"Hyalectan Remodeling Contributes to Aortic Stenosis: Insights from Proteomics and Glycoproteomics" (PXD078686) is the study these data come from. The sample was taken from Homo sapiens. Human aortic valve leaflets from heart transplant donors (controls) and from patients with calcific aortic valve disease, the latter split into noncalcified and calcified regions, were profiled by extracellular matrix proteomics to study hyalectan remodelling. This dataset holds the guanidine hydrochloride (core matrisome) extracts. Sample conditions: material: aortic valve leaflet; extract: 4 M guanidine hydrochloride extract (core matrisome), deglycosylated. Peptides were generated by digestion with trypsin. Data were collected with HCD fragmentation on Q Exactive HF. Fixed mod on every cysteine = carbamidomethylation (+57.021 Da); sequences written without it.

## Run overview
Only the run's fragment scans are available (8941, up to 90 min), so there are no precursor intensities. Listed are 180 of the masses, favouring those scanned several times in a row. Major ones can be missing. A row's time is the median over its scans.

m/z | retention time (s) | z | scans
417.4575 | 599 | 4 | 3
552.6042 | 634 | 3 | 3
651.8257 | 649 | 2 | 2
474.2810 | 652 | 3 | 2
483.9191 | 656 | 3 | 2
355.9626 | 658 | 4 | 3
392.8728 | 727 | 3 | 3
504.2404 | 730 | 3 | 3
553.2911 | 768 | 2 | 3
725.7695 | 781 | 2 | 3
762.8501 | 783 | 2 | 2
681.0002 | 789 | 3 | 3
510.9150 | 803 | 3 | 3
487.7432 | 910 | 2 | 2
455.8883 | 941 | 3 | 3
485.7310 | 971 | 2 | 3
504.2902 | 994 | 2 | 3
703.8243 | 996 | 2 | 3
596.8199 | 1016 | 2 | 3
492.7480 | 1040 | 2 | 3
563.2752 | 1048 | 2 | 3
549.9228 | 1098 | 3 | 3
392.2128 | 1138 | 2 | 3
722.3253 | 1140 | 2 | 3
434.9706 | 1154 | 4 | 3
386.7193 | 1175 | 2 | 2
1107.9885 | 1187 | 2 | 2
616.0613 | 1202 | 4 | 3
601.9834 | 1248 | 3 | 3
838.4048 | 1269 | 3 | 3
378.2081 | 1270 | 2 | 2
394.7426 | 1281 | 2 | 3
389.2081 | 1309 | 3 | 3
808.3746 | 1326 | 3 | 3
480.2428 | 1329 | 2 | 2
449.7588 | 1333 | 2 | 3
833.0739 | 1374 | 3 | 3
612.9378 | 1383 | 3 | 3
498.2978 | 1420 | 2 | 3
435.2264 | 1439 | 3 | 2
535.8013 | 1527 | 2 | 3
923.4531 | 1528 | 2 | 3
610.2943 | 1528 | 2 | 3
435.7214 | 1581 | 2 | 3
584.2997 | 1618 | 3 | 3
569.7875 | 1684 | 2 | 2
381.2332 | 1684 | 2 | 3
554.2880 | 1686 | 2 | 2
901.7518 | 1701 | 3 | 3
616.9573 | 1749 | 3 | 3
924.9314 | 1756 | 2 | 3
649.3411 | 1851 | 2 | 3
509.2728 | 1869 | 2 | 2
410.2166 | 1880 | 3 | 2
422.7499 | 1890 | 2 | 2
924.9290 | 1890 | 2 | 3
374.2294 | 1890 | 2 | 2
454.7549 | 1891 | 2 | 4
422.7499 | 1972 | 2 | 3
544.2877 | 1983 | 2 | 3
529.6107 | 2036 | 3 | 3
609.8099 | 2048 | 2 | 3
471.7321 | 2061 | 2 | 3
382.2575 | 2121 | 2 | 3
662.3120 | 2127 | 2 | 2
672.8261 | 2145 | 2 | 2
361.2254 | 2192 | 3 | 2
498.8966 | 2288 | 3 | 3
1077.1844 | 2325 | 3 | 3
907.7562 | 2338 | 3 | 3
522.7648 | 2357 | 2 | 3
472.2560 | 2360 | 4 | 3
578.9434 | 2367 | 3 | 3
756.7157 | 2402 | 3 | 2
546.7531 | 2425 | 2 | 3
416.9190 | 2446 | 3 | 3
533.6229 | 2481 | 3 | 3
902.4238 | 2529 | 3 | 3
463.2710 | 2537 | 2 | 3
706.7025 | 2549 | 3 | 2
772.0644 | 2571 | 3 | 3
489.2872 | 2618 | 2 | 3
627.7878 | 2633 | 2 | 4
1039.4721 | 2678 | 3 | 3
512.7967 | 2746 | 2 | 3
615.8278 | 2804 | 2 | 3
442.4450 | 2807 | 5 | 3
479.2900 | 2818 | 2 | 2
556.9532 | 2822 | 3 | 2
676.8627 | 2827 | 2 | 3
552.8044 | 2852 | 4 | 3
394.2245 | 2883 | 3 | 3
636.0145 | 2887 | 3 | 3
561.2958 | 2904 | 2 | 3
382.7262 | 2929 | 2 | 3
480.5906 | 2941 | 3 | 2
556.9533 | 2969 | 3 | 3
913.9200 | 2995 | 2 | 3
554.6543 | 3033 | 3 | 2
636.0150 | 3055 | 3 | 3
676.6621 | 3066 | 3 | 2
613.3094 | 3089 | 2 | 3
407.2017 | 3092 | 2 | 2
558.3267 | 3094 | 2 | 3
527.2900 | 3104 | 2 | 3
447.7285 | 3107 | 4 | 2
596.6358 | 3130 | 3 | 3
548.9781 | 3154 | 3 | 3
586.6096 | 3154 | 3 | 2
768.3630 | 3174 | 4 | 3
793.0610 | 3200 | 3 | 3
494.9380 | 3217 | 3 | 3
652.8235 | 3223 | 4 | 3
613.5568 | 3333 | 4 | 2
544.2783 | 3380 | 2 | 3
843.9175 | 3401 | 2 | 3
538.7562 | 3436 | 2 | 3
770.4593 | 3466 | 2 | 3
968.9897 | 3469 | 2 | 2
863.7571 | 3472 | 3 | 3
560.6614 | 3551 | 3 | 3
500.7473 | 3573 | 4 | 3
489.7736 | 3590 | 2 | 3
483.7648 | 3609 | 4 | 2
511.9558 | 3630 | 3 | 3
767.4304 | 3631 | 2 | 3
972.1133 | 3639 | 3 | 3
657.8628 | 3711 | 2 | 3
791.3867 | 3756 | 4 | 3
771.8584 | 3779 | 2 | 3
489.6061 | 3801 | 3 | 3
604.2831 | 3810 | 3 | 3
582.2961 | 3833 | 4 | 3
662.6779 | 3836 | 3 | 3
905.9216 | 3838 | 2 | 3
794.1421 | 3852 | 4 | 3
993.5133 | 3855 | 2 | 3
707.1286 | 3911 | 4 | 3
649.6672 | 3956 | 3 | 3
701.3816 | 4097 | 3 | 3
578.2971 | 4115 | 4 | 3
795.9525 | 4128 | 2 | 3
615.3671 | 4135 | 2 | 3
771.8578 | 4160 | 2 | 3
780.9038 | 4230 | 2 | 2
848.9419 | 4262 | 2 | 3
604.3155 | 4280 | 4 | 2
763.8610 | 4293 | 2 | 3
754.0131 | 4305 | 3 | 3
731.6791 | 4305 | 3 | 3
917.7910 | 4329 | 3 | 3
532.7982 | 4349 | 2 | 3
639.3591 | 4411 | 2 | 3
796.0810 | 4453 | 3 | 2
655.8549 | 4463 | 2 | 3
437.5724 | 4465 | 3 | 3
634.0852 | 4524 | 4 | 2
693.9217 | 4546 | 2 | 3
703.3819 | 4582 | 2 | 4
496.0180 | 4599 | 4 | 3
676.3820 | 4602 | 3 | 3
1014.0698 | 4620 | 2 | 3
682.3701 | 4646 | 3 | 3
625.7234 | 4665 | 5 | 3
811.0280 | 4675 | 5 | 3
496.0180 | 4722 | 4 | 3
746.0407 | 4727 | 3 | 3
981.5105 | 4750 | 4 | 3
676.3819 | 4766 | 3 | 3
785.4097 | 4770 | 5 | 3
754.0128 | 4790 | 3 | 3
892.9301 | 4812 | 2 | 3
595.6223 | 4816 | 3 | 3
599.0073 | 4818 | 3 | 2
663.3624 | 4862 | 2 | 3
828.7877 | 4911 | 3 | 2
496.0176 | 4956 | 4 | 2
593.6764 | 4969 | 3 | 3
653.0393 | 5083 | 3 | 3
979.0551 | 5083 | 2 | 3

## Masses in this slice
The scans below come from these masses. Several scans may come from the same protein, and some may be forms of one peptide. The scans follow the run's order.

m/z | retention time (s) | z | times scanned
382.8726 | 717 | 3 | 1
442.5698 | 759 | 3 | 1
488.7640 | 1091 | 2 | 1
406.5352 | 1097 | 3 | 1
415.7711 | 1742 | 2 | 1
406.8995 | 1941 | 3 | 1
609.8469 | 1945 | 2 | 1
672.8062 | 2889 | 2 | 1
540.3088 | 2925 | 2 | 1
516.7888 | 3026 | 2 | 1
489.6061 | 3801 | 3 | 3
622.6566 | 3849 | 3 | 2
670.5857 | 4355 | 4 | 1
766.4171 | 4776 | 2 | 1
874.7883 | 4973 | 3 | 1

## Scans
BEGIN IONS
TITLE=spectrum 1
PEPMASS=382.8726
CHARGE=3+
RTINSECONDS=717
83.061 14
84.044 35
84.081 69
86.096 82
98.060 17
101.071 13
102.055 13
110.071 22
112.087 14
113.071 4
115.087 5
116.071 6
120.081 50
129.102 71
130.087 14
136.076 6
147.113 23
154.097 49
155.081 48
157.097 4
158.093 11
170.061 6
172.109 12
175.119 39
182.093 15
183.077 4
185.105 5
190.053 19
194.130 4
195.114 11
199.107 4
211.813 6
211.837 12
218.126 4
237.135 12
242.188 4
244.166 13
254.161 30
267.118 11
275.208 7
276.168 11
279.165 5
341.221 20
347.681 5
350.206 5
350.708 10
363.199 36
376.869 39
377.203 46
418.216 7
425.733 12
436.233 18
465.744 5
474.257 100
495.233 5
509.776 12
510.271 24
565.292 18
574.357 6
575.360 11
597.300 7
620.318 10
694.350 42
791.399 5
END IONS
ID: QAPRPSFSTR (prob. 0.99)
Source protein: Synaptopodin (SYNPO, Q8N3V7)
Fragment matches:
- 474.257: y8++
- 120.081: immonium F
- 377.203: p-NH3+++
- 694.350: y6+
- 175.119: y1+
- 376.869: p-H2O+++
- 363.199: y3+
- 84.044: immonium Q-NH3
- 254.161: int. PR
- 510.271: y4+
- 436.233: b8++
- 182.093: b2-H2O+
- 112.087: immonium R-NH3
- 101.071: a1+
- 172.109: a2+
- 509.776: y9++
- 425.733: y7++
- 276.168: y2+
- 158.093: y1-NH3+
- 620.318: b6-NH3+
- 597.300: y5+
- 465.744: y8-NH3++
- 347.681: y6++
- 183.077: b2-NH3+
- 218.126: b4-H2O++

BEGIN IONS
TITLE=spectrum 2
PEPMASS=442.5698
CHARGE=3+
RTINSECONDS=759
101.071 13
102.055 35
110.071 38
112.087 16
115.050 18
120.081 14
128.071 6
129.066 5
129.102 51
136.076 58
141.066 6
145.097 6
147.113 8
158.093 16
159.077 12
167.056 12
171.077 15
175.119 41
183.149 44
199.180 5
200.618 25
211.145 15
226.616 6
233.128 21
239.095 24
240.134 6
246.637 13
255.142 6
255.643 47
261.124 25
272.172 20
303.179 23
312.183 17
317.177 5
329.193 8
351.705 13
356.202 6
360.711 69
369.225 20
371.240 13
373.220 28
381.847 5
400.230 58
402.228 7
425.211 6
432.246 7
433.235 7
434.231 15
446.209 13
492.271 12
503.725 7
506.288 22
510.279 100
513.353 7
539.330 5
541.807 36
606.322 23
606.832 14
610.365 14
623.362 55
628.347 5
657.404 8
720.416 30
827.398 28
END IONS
ID: GGEAQRVEVPAGR (prob. 0.99)
Source protein: von Willebrand factor A domain-containing protein 1 (VWA1, Q6PCB0)
Fragment matches:
- 400.230: y4+
- 175.119: y1+
- 541.807: y10++
- 102.055: immonium E
- 827.398: b8+
- 200.618: y4++
- 606.322: y11++
- 303.179: y3+
- 506.288: y9++
- 115.050: b2+
- 158.093: y1-NH3+
- 112.087: immonium R-NH3
- 101.071: immonium Q
- 356.202: int. AQR
- 628.347: y6+
Probably mixed in: YPIHTPR, charge 2, m/z 442.24; its peaks: b2+ 261.124, y2+ 272.172, y3+ 373.220, y4+ 510.279, y5+ 623.362, y6+ 720.416

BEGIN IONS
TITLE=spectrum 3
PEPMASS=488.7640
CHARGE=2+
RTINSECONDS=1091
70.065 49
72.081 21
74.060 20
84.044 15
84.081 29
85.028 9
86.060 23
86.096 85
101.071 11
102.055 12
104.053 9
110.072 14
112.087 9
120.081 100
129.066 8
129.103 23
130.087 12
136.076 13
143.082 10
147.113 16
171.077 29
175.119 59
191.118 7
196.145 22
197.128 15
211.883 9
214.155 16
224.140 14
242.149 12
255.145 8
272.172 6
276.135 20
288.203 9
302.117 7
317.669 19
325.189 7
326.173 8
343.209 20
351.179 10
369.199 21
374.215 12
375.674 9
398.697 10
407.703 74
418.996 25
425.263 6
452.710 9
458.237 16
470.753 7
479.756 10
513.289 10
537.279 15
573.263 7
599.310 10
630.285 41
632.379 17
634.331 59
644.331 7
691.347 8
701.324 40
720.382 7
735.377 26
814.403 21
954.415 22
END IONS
ID: QLTPYAQR (prob. 0.99)
Source protein: Apolipoprotein A-IV (APOA4, P06727)
Fragment matches:
- 86.096: immonium L/I
- 634.331: y5+
- 175.119: y1+
- 70.065: immonium P
- 735.377: y6+
- 74.060: immonium T
- 317.669: y5++
- 214.155: a2+
- 537.279: y4+
- 84.044: immonium Q-NH3
- 224.140: b2-H2O+
- 136.076: immonium Y
- 374.215: y3+
- 242.149: b2+
- 101.071: a1+
- 479.756: p-H2O++
- 112.087: immonium R-NH3
- 326.173: b3-NH3+
- 325.189: b3-H2O+

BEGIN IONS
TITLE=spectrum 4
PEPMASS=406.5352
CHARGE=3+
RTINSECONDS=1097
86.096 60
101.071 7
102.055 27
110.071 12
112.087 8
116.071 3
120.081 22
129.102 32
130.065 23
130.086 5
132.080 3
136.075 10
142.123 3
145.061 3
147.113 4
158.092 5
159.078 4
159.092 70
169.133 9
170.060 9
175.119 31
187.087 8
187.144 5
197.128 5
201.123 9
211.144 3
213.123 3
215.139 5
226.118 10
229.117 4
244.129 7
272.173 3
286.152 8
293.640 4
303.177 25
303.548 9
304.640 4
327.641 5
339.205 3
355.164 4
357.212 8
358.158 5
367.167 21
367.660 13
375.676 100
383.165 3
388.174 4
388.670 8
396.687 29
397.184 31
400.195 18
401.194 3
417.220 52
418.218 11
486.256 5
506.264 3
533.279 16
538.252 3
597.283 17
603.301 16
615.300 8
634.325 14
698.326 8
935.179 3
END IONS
ID: KDLEEWNQR (prob. 0.99)
Source protein: Clathrin light chain B (CLTB, P09497)
Fragment matches:
- 159.092: immonium W
- 86.096: immonium L/I
- 417.220: y3+
- 175.119: y1+
- 102.055: immonium E
- 303.177: y2+
- 400.195: y3-NH3+
- 597.283: b5-H2O+
- 603.301: y4+
- 226.118: b2-H2O+
- 201.123: int. DL-CO
- 286.152: y2-NH3+
- 615.300: b5+
- 112.087: immonium R-NH3
- 357.212: b3+
- 101.071: immonium Q
- 244.129: b2+
- 158.092: y1-NH3+
- 486.256: b4+
- 358.158: y5-NH3++
- 229.117: int. DL
- 293.640: y4-NH3++
- 339.205: b3-H2O+
- 401.194: b6++

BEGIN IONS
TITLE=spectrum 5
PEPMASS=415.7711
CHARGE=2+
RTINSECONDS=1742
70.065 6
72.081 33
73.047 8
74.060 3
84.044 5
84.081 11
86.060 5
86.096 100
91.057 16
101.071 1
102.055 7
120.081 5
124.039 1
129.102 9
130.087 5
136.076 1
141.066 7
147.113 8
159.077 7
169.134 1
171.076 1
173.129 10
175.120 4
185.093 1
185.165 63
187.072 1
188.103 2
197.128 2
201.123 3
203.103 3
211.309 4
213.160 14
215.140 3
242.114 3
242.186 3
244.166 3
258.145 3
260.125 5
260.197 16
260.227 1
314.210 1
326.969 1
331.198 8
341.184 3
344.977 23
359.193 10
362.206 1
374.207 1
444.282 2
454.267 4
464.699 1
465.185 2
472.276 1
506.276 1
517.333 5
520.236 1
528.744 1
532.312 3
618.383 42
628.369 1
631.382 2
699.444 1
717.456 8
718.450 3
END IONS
ID: LVTTGVLK (prob. 0.99)
Source protein: Histone H1.0 (H1-0, P07305)
Fragment matches:
- 86.096: immonium L/I
- 185.165: a2+
- 618.383: y6+
- 72.081: immonium V
- 260.197: y2+
- 213.160: b2+
- 84.081: immonium K-NH3
- 359.193: int. VTTG
- 173.129: int. VT-CO
- 129.102: y1-H2O+
- 147.113: y1+
- 717.456: y7+
- 159.077: int. TG
- 141.066: int. TG-H2O
- 260.125: int. TTG
- 517.333: y5+
- 130.087: y1-NH3+
- 454.267: b5-H2O+
- 242.114: int. TTG-H2O
- 258.145: int. TGV
- 74.060: immonium T
- 242.186: y2-H2O+
- 201.123: int. VT
- 203.103: int. TT
- 444.282: a5+
- 472.276: b5+
- 699.444: y7-H2O+
- 314.210: b3+
- 185.093: int. TT-H2O

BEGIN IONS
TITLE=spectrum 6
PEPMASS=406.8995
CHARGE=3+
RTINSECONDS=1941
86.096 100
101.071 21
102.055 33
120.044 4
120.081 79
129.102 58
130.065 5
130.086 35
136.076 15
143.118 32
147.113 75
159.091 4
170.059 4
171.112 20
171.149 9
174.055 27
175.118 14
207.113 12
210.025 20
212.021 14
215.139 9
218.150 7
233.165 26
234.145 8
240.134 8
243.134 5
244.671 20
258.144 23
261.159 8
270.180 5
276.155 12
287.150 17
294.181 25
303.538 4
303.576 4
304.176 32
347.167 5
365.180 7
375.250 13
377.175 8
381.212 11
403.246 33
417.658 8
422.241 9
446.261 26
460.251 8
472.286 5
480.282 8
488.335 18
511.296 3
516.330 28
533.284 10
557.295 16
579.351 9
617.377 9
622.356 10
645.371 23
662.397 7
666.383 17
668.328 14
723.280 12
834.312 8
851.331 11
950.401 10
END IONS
ID: FRVLEQGLEK (prob. 0.99)
Source protein: Olfactomedin-like protein 1 (OLFML1, Q6UWY5)
Fragment matches:
- 86.096: immonium L/I
- 120.081: immonium F
- 147.113: y1+
- 129.102: y1-H2O+
- 130.086: y1-NH3+
- 403.246: b3+
- 102.055: immonium E
- 143.118: int. GL-CO
- 304.176: b2+
- 516.330: b4+
- 446.261: y4+
- 645.371: b5+
- 258.144: y2-H2O+
- 101.071: immonium Q
- 171.112: int. GL
- 488.335: a4+
- 287.150: b2-NH3+
- 557.295: y5-NH3+
- 375.250: a3+
- 276.155: y2+
- 617.377: a5+
- 215.139: int. LE-CO
- 243.134: int. LE
Probably mixed in: FSVVYAK, charge 2, m/z 407.23; its peaks: y2+ 218.150, y3+ 381.212, y4+ 480.282, y5+ 579.351, y6+ 666.383

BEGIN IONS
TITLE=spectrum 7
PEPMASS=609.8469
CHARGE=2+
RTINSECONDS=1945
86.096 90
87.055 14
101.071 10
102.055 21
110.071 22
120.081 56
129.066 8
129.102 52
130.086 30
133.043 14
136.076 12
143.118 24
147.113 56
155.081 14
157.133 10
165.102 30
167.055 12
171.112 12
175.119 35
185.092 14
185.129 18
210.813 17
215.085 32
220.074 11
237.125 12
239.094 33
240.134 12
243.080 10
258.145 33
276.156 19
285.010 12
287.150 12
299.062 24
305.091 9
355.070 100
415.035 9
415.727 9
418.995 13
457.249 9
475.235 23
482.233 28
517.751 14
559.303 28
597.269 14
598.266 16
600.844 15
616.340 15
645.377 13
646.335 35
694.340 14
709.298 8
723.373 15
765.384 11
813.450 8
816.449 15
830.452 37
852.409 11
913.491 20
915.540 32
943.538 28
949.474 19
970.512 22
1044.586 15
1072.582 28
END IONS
Same neutral mass as scan 6, in a different charge state and at about the same time. The peaks in common include that scan's b5+, y1+ and y2+.
ID: FRVLEQGLEK (prob. 0.99)
Source protein: Olfactomedin-like protein 1 (OLFML1, Q6UWY5)
Fragment matches:
- 86.096: immonium L/I
- 147.113: y1+
- 120.081: immonium F
- 129.102: y1-H2O+
- 830.452: b7+
- 258.145: y2-H2O+
- 915.540: a8+
- 130.086: y1-NH3+
- 943.538: b8+
- 1072.582: b9+
- 102.055: immonium E
- 276.156: y2+
- 816.449: y7+
- 600.844: p-H2O++
- 1044.586: a9+
- 645.377: b5+
- 287.150: b2-NH3+
- 101.071: immonium Q
- 415.727: b7++

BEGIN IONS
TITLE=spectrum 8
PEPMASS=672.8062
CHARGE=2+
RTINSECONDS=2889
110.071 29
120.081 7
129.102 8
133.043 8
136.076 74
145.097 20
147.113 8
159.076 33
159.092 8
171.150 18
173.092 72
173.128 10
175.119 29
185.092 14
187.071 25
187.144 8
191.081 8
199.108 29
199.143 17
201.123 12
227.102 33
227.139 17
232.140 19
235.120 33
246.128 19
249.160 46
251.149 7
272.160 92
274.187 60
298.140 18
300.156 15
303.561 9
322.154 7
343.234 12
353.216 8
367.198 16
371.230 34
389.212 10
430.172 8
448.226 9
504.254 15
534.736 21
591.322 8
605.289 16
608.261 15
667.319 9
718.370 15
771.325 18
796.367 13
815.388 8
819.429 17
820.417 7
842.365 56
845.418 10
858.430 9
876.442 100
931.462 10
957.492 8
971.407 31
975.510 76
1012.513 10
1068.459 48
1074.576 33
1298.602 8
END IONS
ID: YLPEAYCLCR (prob. 0.99)
Source protein: Interleukin-17D (IL17D, Q8TAD2)
Fragment matches:
- 136.076: immonium Y
- 842.365: y6+
- 1068.459: y8+
- 249.160: a2+
- 971.407: y7+
- 175.119: y1+
- 534.736: y8++
- 298.140: int. PEA
- 771.325: y5+
- 608.261: y4+
- 133.043: immonium C(cam)
Probably mixed in: TAVVVGTITDDVR, charge 2, m/z 673.37; its peaks: b2+ 173.092, b3+ 272.160, y2+ 274.187, b4+ 371.230, y3+ 389.212, y5+ 605.289, y6+ 718.370, y8+ 876.442, y9+ 975.510, y10+ 1074.576

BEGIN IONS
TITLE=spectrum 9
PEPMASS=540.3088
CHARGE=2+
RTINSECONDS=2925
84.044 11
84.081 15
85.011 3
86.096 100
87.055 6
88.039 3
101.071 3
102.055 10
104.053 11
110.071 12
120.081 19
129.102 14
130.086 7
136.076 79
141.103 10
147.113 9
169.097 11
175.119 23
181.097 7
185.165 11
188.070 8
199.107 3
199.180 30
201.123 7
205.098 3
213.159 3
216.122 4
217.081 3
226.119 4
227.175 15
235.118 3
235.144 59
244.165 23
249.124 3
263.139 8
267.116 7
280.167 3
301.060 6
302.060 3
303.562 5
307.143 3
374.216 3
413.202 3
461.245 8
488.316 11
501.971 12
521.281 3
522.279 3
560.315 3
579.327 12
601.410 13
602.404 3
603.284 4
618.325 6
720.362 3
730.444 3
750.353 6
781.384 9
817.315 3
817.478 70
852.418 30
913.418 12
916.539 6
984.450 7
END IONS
ID: YVSELTLVR (prob. 0.99)
Source protein: Platelet-derived growth factor receptor beta (PDGFRB, P09619)
Fragment matches:
- 86.096: immonium L/I
- 136.076: immonium Y
- 817.478: y7+
- 235.144: a2+
- 175.119: y1+
- 601.410: y5+
- 84.044: immonium E-H2O
- 185.165: int. LV-CO
- 488.316: y4+
- 102.055: immonium E
- 263.139: b2+
- 916.539: y8+
- 213.159: int. LV
- 217.081: int. SE
- 730.444: y6+

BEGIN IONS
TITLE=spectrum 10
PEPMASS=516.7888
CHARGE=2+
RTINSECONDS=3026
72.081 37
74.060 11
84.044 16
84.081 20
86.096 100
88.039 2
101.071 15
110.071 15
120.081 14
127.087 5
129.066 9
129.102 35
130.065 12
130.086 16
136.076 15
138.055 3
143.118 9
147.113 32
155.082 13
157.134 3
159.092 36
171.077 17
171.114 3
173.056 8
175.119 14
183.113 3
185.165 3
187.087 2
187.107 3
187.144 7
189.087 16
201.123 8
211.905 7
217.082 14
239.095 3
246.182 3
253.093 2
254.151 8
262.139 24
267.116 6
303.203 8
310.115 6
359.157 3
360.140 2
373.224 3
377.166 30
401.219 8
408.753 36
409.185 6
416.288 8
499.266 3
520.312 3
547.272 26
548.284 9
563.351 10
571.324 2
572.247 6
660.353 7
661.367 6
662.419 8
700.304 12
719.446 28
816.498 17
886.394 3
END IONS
ID: TDPGVFIGVK (prob. 0.99)
Source protein: Interleukin-33 (IL33, O95760)
Fragment matches:
- 86.096: immonium L/I
- 72.081: immonium V
- 408.753: y8++
- 129.102: y1-H2O+
- 147.113: y1+
- 719.446: y7+
- 84.081: immonium K-NH3
- 816.498: y8+
- 189.087: a2+
- 130.086: y1-NH3+
- 217.082: b2+
- 120.081: immonium F
- 155.082: int. PG
- 74.060: a1+
- 563.351: y5+
- 143.118: int. IG-CO
- 303.203: y3+
- 401.219: int. PGVF
- 254.151: int. PGV
- 416.288: y4+
- 662.419: y6+
- 127.087: int. PG-CO
- 171.114: int. IG
- 246.182: y2+
- 571.324: int. PGVFIG
- 88.039: immonium D

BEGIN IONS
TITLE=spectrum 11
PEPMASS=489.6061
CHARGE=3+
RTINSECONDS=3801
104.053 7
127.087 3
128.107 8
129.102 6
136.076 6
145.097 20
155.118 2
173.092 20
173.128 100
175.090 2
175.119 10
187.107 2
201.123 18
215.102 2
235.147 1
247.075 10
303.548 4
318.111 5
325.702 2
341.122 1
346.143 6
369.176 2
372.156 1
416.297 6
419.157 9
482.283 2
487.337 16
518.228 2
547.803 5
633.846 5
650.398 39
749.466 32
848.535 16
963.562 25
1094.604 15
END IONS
ID: TVTAMDVVYALKR (prob. 0.99)
Source protein: Histone H4 (H4C1, P62805)
Fragment matches:
- 173.128: a2+
- 650.398: y5+
- 749.466: y6+
- 963.562: y8+
- 173.092: int. TA
- 145.097: int. TA-CO
- 201.123: b2+
- 487.337: y4+
- 848.535: y7+
- 1094.604: y9+
- 175.119: y1+
- 247.075: int. MD
- 419.157: int. TAMD
- 104.053: immonium M
- 136.076: immonium Y
- 416.297: y3+
- 346.143: int. MDV
- 318.111: int. AMD
- 633.846: y11++
- 547.803: y9++
- 482.283: y8++
- 325.702: y5++
- 187.107: int. DV-CO
- 215.102: int. DV

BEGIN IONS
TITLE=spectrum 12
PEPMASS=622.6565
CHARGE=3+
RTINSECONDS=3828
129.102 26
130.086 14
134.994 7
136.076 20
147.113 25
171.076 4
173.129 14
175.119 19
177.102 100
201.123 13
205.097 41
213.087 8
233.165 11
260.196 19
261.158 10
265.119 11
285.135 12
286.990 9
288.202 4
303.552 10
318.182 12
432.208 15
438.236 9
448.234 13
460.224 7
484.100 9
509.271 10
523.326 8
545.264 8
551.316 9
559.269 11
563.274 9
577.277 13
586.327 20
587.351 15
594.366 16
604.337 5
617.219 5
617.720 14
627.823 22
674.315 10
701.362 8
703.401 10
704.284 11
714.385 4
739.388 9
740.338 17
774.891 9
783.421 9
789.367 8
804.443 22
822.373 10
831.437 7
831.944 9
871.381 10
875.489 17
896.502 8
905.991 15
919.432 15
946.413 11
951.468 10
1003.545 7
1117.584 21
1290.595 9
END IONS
ID: GFLFFHNQATSNEIIK (prob. 0.99)
Source protein: Olfactomedin-like protein 1 (OLFML1, Q6UWY5)
Fragment matches:
- 177.102: a2+
- 205.097: b2+
- 129.102: y1-H2O+
- 147.113: y1+
- 627.823: y11++
- 804.443: y7+
- 1117.584: y10+
- 260.196: y2+
- 875.489: y8+
- 432.208: b7++
- 130.086: y1-NH3+
- 285.135: int. FH
- 318.182: b3+
- 233.165: int. FL-CO
- 261.158: int. FL
- 703.401: y6+
- 674.315: b12-NH3++
- 831.944: y14++ iso1
- 774.891: y13++
- 701.362: y12++
- 831.437: y14++
- 1003.545: y9+

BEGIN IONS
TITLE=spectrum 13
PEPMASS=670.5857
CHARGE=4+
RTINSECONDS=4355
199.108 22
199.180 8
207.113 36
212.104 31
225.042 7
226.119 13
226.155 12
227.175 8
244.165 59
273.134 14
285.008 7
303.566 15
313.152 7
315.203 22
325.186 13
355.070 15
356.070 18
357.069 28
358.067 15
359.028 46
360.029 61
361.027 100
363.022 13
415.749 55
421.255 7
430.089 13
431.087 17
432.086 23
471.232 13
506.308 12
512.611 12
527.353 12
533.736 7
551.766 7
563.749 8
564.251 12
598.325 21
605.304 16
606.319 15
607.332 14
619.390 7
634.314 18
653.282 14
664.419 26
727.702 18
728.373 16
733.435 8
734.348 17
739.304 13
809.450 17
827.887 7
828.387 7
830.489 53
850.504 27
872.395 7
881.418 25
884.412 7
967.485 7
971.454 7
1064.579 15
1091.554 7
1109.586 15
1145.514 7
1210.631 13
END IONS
ID: TPNWPDRDYPAGVTCVWHIVAPK (prob. 0.99)
Source protein: Procollagen C-endopeptidase enhancer 2 (PCOLCE2, Q9UKZ9)
Fragment matches:
- 244.165: y2+
- 850.504: y7+
- 664.419: y6+
- 315.203: y3+
- 199.108: b2+
- 727.702: y19+++
- 1109.586: y9+
- 226.119: int. PAG
- 1210.631: y10+
- 325.186: int. PAGV
- 564.251: b9-H2O++
- 226.155: y2-H2O+
- 527.353: y5+
- 421.255: int. HIVA
- 1145.514: b9+
- 313.152: b3+

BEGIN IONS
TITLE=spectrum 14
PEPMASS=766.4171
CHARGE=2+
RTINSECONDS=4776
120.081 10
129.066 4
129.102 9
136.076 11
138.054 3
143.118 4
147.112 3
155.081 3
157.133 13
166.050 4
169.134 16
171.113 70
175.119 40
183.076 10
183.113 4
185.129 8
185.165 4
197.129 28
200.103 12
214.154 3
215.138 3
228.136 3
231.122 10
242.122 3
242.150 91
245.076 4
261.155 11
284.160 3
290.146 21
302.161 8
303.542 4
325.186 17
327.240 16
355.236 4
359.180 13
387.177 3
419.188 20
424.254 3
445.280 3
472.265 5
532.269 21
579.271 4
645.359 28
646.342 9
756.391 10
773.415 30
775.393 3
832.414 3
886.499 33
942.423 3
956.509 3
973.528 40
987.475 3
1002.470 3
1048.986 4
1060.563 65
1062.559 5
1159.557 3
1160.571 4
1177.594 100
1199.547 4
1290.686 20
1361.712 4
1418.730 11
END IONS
ID: LGALN(deam)SSLQLLEDR at M+2 (prob. 0.85)
Source protein: EMILIN-1 (EMILIN1, Q9Y6C2)
Fragment matches:
- 242.150: b3+
- 171.113: b2+
- 1060.563: y9+
- 175.119: y1+
- 973.528: y8+
- 886.499: y7+
- 773.415: y6+
- 645.359: y5+
- 532.269: y4+
- 290.146: y2+
- 419.188: y3+
- 327.240: a4+
- 157.133: int. AL-CO
- 756.391: y6-NH3+
- 185.129: int. AL
- 129.066: int. GA
- 355.236: b4+
- 245.076: int. ED
- 143.118: a2+
- 214.154: a3+
- 956.509: y8-NH3+

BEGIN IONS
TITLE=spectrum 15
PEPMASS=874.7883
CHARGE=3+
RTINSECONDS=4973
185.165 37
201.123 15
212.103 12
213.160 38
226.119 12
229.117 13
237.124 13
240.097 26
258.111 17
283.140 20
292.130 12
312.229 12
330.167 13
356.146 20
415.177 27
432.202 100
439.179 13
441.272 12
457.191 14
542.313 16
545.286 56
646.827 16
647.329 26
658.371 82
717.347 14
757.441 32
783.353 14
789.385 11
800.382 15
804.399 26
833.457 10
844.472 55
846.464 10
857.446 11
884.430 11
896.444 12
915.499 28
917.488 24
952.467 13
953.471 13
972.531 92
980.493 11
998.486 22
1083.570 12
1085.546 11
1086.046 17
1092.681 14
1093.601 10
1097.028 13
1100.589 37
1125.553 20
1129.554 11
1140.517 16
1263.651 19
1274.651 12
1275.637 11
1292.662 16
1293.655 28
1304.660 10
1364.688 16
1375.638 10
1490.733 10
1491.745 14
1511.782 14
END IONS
ID: LVVETPEETLFTYQGASVILPCR (prob. 0.99)
Source protein: Hyaluronan and proteoglycan link protein 3 (HAPLN3, Q96S86)
Fragment matches:
- 432.202: y3+
- 972.531: y9+
- 658.371: y5+
- 545.286: y4+
- 844.472: y7+
- 213.160: b2+
- 185.165: a2+
- 1100.589: y10+
- 757.441: y6+
- 915.499: y8+
- 415.177: y3-NH3+
- 356.146: int. PEE
- 1263.651: y11+
- 542.313: b5+
- 1364.688: y12+
- 201.123: int. VE-CO
- 457.191: int. ETPE
- 717.347: int. PEETLF
- 1511.782: y13+
- 330.167: int. VET
- 229.117: int. VE
- 312.229: b3+
- 292.130: int. YQ
- 1083.570: y10-NH3+
- 441.272: b4+
- 980.493: b9-H2O+

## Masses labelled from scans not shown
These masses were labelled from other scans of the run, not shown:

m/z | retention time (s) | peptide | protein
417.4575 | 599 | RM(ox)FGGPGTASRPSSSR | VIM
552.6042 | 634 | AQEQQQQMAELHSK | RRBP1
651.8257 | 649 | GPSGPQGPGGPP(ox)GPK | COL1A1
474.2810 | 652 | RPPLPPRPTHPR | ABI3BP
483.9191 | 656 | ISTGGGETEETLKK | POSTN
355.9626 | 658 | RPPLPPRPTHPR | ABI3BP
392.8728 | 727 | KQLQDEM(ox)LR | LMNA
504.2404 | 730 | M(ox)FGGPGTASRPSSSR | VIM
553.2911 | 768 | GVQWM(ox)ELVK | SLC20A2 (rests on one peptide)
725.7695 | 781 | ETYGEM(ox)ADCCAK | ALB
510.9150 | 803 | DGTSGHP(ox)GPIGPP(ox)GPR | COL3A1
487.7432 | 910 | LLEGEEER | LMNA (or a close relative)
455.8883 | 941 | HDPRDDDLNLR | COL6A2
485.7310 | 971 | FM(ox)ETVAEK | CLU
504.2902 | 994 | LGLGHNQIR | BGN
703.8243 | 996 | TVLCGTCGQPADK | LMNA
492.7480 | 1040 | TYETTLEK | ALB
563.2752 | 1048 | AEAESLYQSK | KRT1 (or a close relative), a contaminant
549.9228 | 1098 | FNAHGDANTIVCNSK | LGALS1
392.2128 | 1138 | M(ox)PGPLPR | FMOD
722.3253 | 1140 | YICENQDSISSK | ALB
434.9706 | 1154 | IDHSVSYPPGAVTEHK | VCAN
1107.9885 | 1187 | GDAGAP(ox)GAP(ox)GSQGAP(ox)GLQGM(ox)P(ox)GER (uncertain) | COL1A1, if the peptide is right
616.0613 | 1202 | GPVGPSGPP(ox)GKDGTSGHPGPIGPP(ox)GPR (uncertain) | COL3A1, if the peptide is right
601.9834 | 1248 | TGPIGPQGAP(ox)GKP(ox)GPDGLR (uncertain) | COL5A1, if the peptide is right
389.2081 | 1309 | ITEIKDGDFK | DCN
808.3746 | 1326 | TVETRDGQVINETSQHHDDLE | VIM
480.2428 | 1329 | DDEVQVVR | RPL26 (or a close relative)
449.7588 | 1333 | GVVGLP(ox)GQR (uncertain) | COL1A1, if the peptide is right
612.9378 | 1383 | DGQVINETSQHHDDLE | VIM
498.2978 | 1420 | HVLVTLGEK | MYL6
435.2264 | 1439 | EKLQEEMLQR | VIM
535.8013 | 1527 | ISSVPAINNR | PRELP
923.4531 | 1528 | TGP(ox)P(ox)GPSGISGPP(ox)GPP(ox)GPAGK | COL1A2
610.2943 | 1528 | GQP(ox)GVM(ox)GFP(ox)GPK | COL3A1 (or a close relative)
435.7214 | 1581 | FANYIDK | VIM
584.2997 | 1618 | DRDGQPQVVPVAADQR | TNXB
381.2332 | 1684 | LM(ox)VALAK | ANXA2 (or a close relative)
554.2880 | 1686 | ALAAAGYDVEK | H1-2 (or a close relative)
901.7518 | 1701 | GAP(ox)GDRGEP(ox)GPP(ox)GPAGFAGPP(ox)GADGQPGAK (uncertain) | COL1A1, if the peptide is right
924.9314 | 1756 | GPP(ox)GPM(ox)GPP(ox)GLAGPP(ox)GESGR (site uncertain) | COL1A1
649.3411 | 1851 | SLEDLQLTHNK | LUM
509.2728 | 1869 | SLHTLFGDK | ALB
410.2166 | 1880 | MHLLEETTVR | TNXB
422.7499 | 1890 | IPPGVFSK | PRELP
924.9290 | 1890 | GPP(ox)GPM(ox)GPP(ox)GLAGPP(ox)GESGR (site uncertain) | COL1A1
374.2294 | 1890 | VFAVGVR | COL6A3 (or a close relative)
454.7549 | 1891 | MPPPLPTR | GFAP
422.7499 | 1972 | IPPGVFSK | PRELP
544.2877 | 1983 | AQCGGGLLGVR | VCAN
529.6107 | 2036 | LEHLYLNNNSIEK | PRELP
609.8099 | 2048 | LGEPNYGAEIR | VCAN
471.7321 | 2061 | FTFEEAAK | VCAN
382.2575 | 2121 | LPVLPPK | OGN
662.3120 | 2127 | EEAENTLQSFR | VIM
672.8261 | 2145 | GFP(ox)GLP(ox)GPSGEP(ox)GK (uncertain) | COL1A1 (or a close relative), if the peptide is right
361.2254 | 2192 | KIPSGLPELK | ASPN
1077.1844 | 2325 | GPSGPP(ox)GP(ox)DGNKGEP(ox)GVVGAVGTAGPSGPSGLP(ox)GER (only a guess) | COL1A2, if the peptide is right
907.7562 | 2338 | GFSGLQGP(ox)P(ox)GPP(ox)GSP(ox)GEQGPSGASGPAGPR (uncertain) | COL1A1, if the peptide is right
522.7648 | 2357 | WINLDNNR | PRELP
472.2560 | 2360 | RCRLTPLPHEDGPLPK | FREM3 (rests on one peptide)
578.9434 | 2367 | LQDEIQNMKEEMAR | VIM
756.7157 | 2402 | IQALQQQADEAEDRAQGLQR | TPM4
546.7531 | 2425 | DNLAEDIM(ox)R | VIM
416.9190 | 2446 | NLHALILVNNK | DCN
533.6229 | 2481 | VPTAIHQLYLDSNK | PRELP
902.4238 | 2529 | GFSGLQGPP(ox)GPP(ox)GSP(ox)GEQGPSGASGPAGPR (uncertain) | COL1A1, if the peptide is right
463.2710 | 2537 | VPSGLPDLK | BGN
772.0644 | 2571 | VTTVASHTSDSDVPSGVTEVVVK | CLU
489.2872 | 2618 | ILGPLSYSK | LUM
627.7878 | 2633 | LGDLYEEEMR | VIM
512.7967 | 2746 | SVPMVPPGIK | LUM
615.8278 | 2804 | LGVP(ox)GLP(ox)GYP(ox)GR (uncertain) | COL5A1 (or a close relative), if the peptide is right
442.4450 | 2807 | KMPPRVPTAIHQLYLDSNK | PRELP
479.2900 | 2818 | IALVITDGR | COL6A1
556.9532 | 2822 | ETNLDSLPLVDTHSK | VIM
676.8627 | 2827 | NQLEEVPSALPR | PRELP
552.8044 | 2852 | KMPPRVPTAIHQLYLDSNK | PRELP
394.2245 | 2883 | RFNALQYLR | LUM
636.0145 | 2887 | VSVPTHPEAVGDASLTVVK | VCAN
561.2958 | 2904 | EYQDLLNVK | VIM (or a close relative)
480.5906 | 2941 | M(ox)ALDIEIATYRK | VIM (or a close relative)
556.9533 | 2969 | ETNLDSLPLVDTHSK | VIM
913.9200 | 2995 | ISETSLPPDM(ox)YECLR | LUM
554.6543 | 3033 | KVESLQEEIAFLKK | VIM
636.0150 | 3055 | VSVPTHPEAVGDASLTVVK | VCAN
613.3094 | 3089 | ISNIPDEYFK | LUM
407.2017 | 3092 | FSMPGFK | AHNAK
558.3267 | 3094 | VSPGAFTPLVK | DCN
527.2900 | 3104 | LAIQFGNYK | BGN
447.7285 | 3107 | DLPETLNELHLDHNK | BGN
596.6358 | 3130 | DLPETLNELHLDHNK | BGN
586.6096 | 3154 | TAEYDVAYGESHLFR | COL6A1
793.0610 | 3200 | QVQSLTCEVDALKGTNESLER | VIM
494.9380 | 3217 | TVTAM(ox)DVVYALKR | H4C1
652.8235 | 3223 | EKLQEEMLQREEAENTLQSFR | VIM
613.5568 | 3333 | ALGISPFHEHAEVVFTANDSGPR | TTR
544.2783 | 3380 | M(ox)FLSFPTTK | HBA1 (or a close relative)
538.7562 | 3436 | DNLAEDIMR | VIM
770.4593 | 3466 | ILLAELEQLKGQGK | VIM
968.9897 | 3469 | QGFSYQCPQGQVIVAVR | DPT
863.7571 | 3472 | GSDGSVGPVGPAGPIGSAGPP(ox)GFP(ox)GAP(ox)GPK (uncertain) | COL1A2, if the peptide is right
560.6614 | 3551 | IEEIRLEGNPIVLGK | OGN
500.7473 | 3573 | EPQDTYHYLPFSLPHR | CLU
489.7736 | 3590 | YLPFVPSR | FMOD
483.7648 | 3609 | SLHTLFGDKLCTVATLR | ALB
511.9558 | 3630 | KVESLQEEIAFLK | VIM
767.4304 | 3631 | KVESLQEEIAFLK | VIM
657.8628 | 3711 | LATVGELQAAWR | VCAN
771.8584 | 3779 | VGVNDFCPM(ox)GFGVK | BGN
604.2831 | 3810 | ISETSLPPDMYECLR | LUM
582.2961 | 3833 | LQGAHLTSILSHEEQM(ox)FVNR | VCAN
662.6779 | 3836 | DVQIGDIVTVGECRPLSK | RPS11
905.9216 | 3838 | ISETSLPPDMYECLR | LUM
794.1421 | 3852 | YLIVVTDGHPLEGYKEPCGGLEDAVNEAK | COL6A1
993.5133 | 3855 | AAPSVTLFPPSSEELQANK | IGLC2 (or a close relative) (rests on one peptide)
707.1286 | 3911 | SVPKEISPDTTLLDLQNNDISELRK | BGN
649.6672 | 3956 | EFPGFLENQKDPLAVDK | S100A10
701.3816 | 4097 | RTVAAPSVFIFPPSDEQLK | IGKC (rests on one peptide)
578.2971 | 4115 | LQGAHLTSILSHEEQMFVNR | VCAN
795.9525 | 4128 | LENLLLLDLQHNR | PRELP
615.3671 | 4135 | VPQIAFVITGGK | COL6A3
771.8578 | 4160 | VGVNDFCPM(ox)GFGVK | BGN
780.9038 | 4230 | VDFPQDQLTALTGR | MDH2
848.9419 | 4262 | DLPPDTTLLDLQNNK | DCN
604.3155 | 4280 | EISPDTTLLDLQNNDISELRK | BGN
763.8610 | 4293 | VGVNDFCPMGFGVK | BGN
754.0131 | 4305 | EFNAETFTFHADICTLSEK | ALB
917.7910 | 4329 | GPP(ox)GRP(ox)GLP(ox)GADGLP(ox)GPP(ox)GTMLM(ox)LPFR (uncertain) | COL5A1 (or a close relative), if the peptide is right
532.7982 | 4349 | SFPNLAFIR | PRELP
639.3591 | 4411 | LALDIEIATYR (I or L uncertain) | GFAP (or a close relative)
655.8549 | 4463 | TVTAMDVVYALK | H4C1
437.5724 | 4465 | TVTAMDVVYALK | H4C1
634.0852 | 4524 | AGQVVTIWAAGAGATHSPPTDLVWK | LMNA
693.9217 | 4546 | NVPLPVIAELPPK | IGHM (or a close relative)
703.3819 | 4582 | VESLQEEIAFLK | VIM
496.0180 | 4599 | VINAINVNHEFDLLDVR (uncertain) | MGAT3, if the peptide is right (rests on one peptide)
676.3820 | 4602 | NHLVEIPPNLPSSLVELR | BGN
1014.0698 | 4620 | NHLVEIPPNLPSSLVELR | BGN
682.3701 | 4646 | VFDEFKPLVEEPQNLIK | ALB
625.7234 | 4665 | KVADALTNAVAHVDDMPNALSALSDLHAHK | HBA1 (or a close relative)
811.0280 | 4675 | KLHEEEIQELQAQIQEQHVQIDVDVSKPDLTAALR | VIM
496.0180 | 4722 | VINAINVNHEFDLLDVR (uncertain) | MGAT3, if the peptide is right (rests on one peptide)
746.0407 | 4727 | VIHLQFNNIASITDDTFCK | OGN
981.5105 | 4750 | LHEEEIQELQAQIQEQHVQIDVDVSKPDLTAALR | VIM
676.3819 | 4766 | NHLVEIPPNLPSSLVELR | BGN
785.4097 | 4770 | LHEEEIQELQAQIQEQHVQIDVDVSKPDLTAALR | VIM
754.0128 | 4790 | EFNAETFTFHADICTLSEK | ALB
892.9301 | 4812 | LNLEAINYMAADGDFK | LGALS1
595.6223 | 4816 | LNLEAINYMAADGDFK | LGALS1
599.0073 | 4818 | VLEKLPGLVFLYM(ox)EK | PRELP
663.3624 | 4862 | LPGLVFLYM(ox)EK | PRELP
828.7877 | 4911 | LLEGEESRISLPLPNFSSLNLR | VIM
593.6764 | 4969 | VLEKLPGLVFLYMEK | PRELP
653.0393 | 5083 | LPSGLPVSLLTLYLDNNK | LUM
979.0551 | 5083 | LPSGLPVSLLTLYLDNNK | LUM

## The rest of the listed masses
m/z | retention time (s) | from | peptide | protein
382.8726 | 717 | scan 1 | QAPRPSFSTR | SYNPO
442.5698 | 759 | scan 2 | GGEAQRVEVPAGR | VWA1
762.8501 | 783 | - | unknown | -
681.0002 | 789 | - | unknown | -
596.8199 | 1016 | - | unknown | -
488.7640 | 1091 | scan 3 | QLTPYAQR | APOA4
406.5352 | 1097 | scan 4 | KDLEEWNQR | CLTB
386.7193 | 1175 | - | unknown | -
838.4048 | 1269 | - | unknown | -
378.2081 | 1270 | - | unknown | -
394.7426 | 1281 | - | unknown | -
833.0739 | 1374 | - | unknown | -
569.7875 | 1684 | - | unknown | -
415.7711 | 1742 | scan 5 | LVTTGVLK | H1-0
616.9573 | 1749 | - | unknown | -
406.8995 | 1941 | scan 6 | FRVLEQGLEK | OLFML1
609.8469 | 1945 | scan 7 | FRVLEQGLEK | OLFML1
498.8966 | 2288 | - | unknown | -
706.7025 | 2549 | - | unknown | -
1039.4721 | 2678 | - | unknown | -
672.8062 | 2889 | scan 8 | YLPEAYCLCR | IL17D
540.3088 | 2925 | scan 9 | YVSELTLVR | PDGFRB
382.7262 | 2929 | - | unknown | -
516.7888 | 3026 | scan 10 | TDPGVFIGVK | IL33
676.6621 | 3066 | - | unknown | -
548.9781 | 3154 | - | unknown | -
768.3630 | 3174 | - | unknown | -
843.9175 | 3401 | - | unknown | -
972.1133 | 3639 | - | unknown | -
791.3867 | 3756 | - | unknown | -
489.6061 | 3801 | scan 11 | TVTAMDVVYALKR | H4C1
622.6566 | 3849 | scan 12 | GFLFFHNQATSNEIIK | OLFML1
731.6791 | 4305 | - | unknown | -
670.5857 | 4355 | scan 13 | TPNWPDRDYPAGVTCVWHIVAPK | PCOLCE2
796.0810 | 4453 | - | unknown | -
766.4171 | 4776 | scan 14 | LGALN(deam)SSLQLLEDR at M+2 | EMILIN1
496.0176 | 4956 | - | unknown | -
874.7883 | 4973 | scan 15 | LVVETPEETLFTYQGASVILPCR | HAPLN3

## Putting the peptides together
- Scans 6, 7 and 12: 2 peptides of Olfactomedin-like protein 1 (OLFML1, Q6UWY5). These scans cover residues 39-48 and 223-238 of its 402 residues.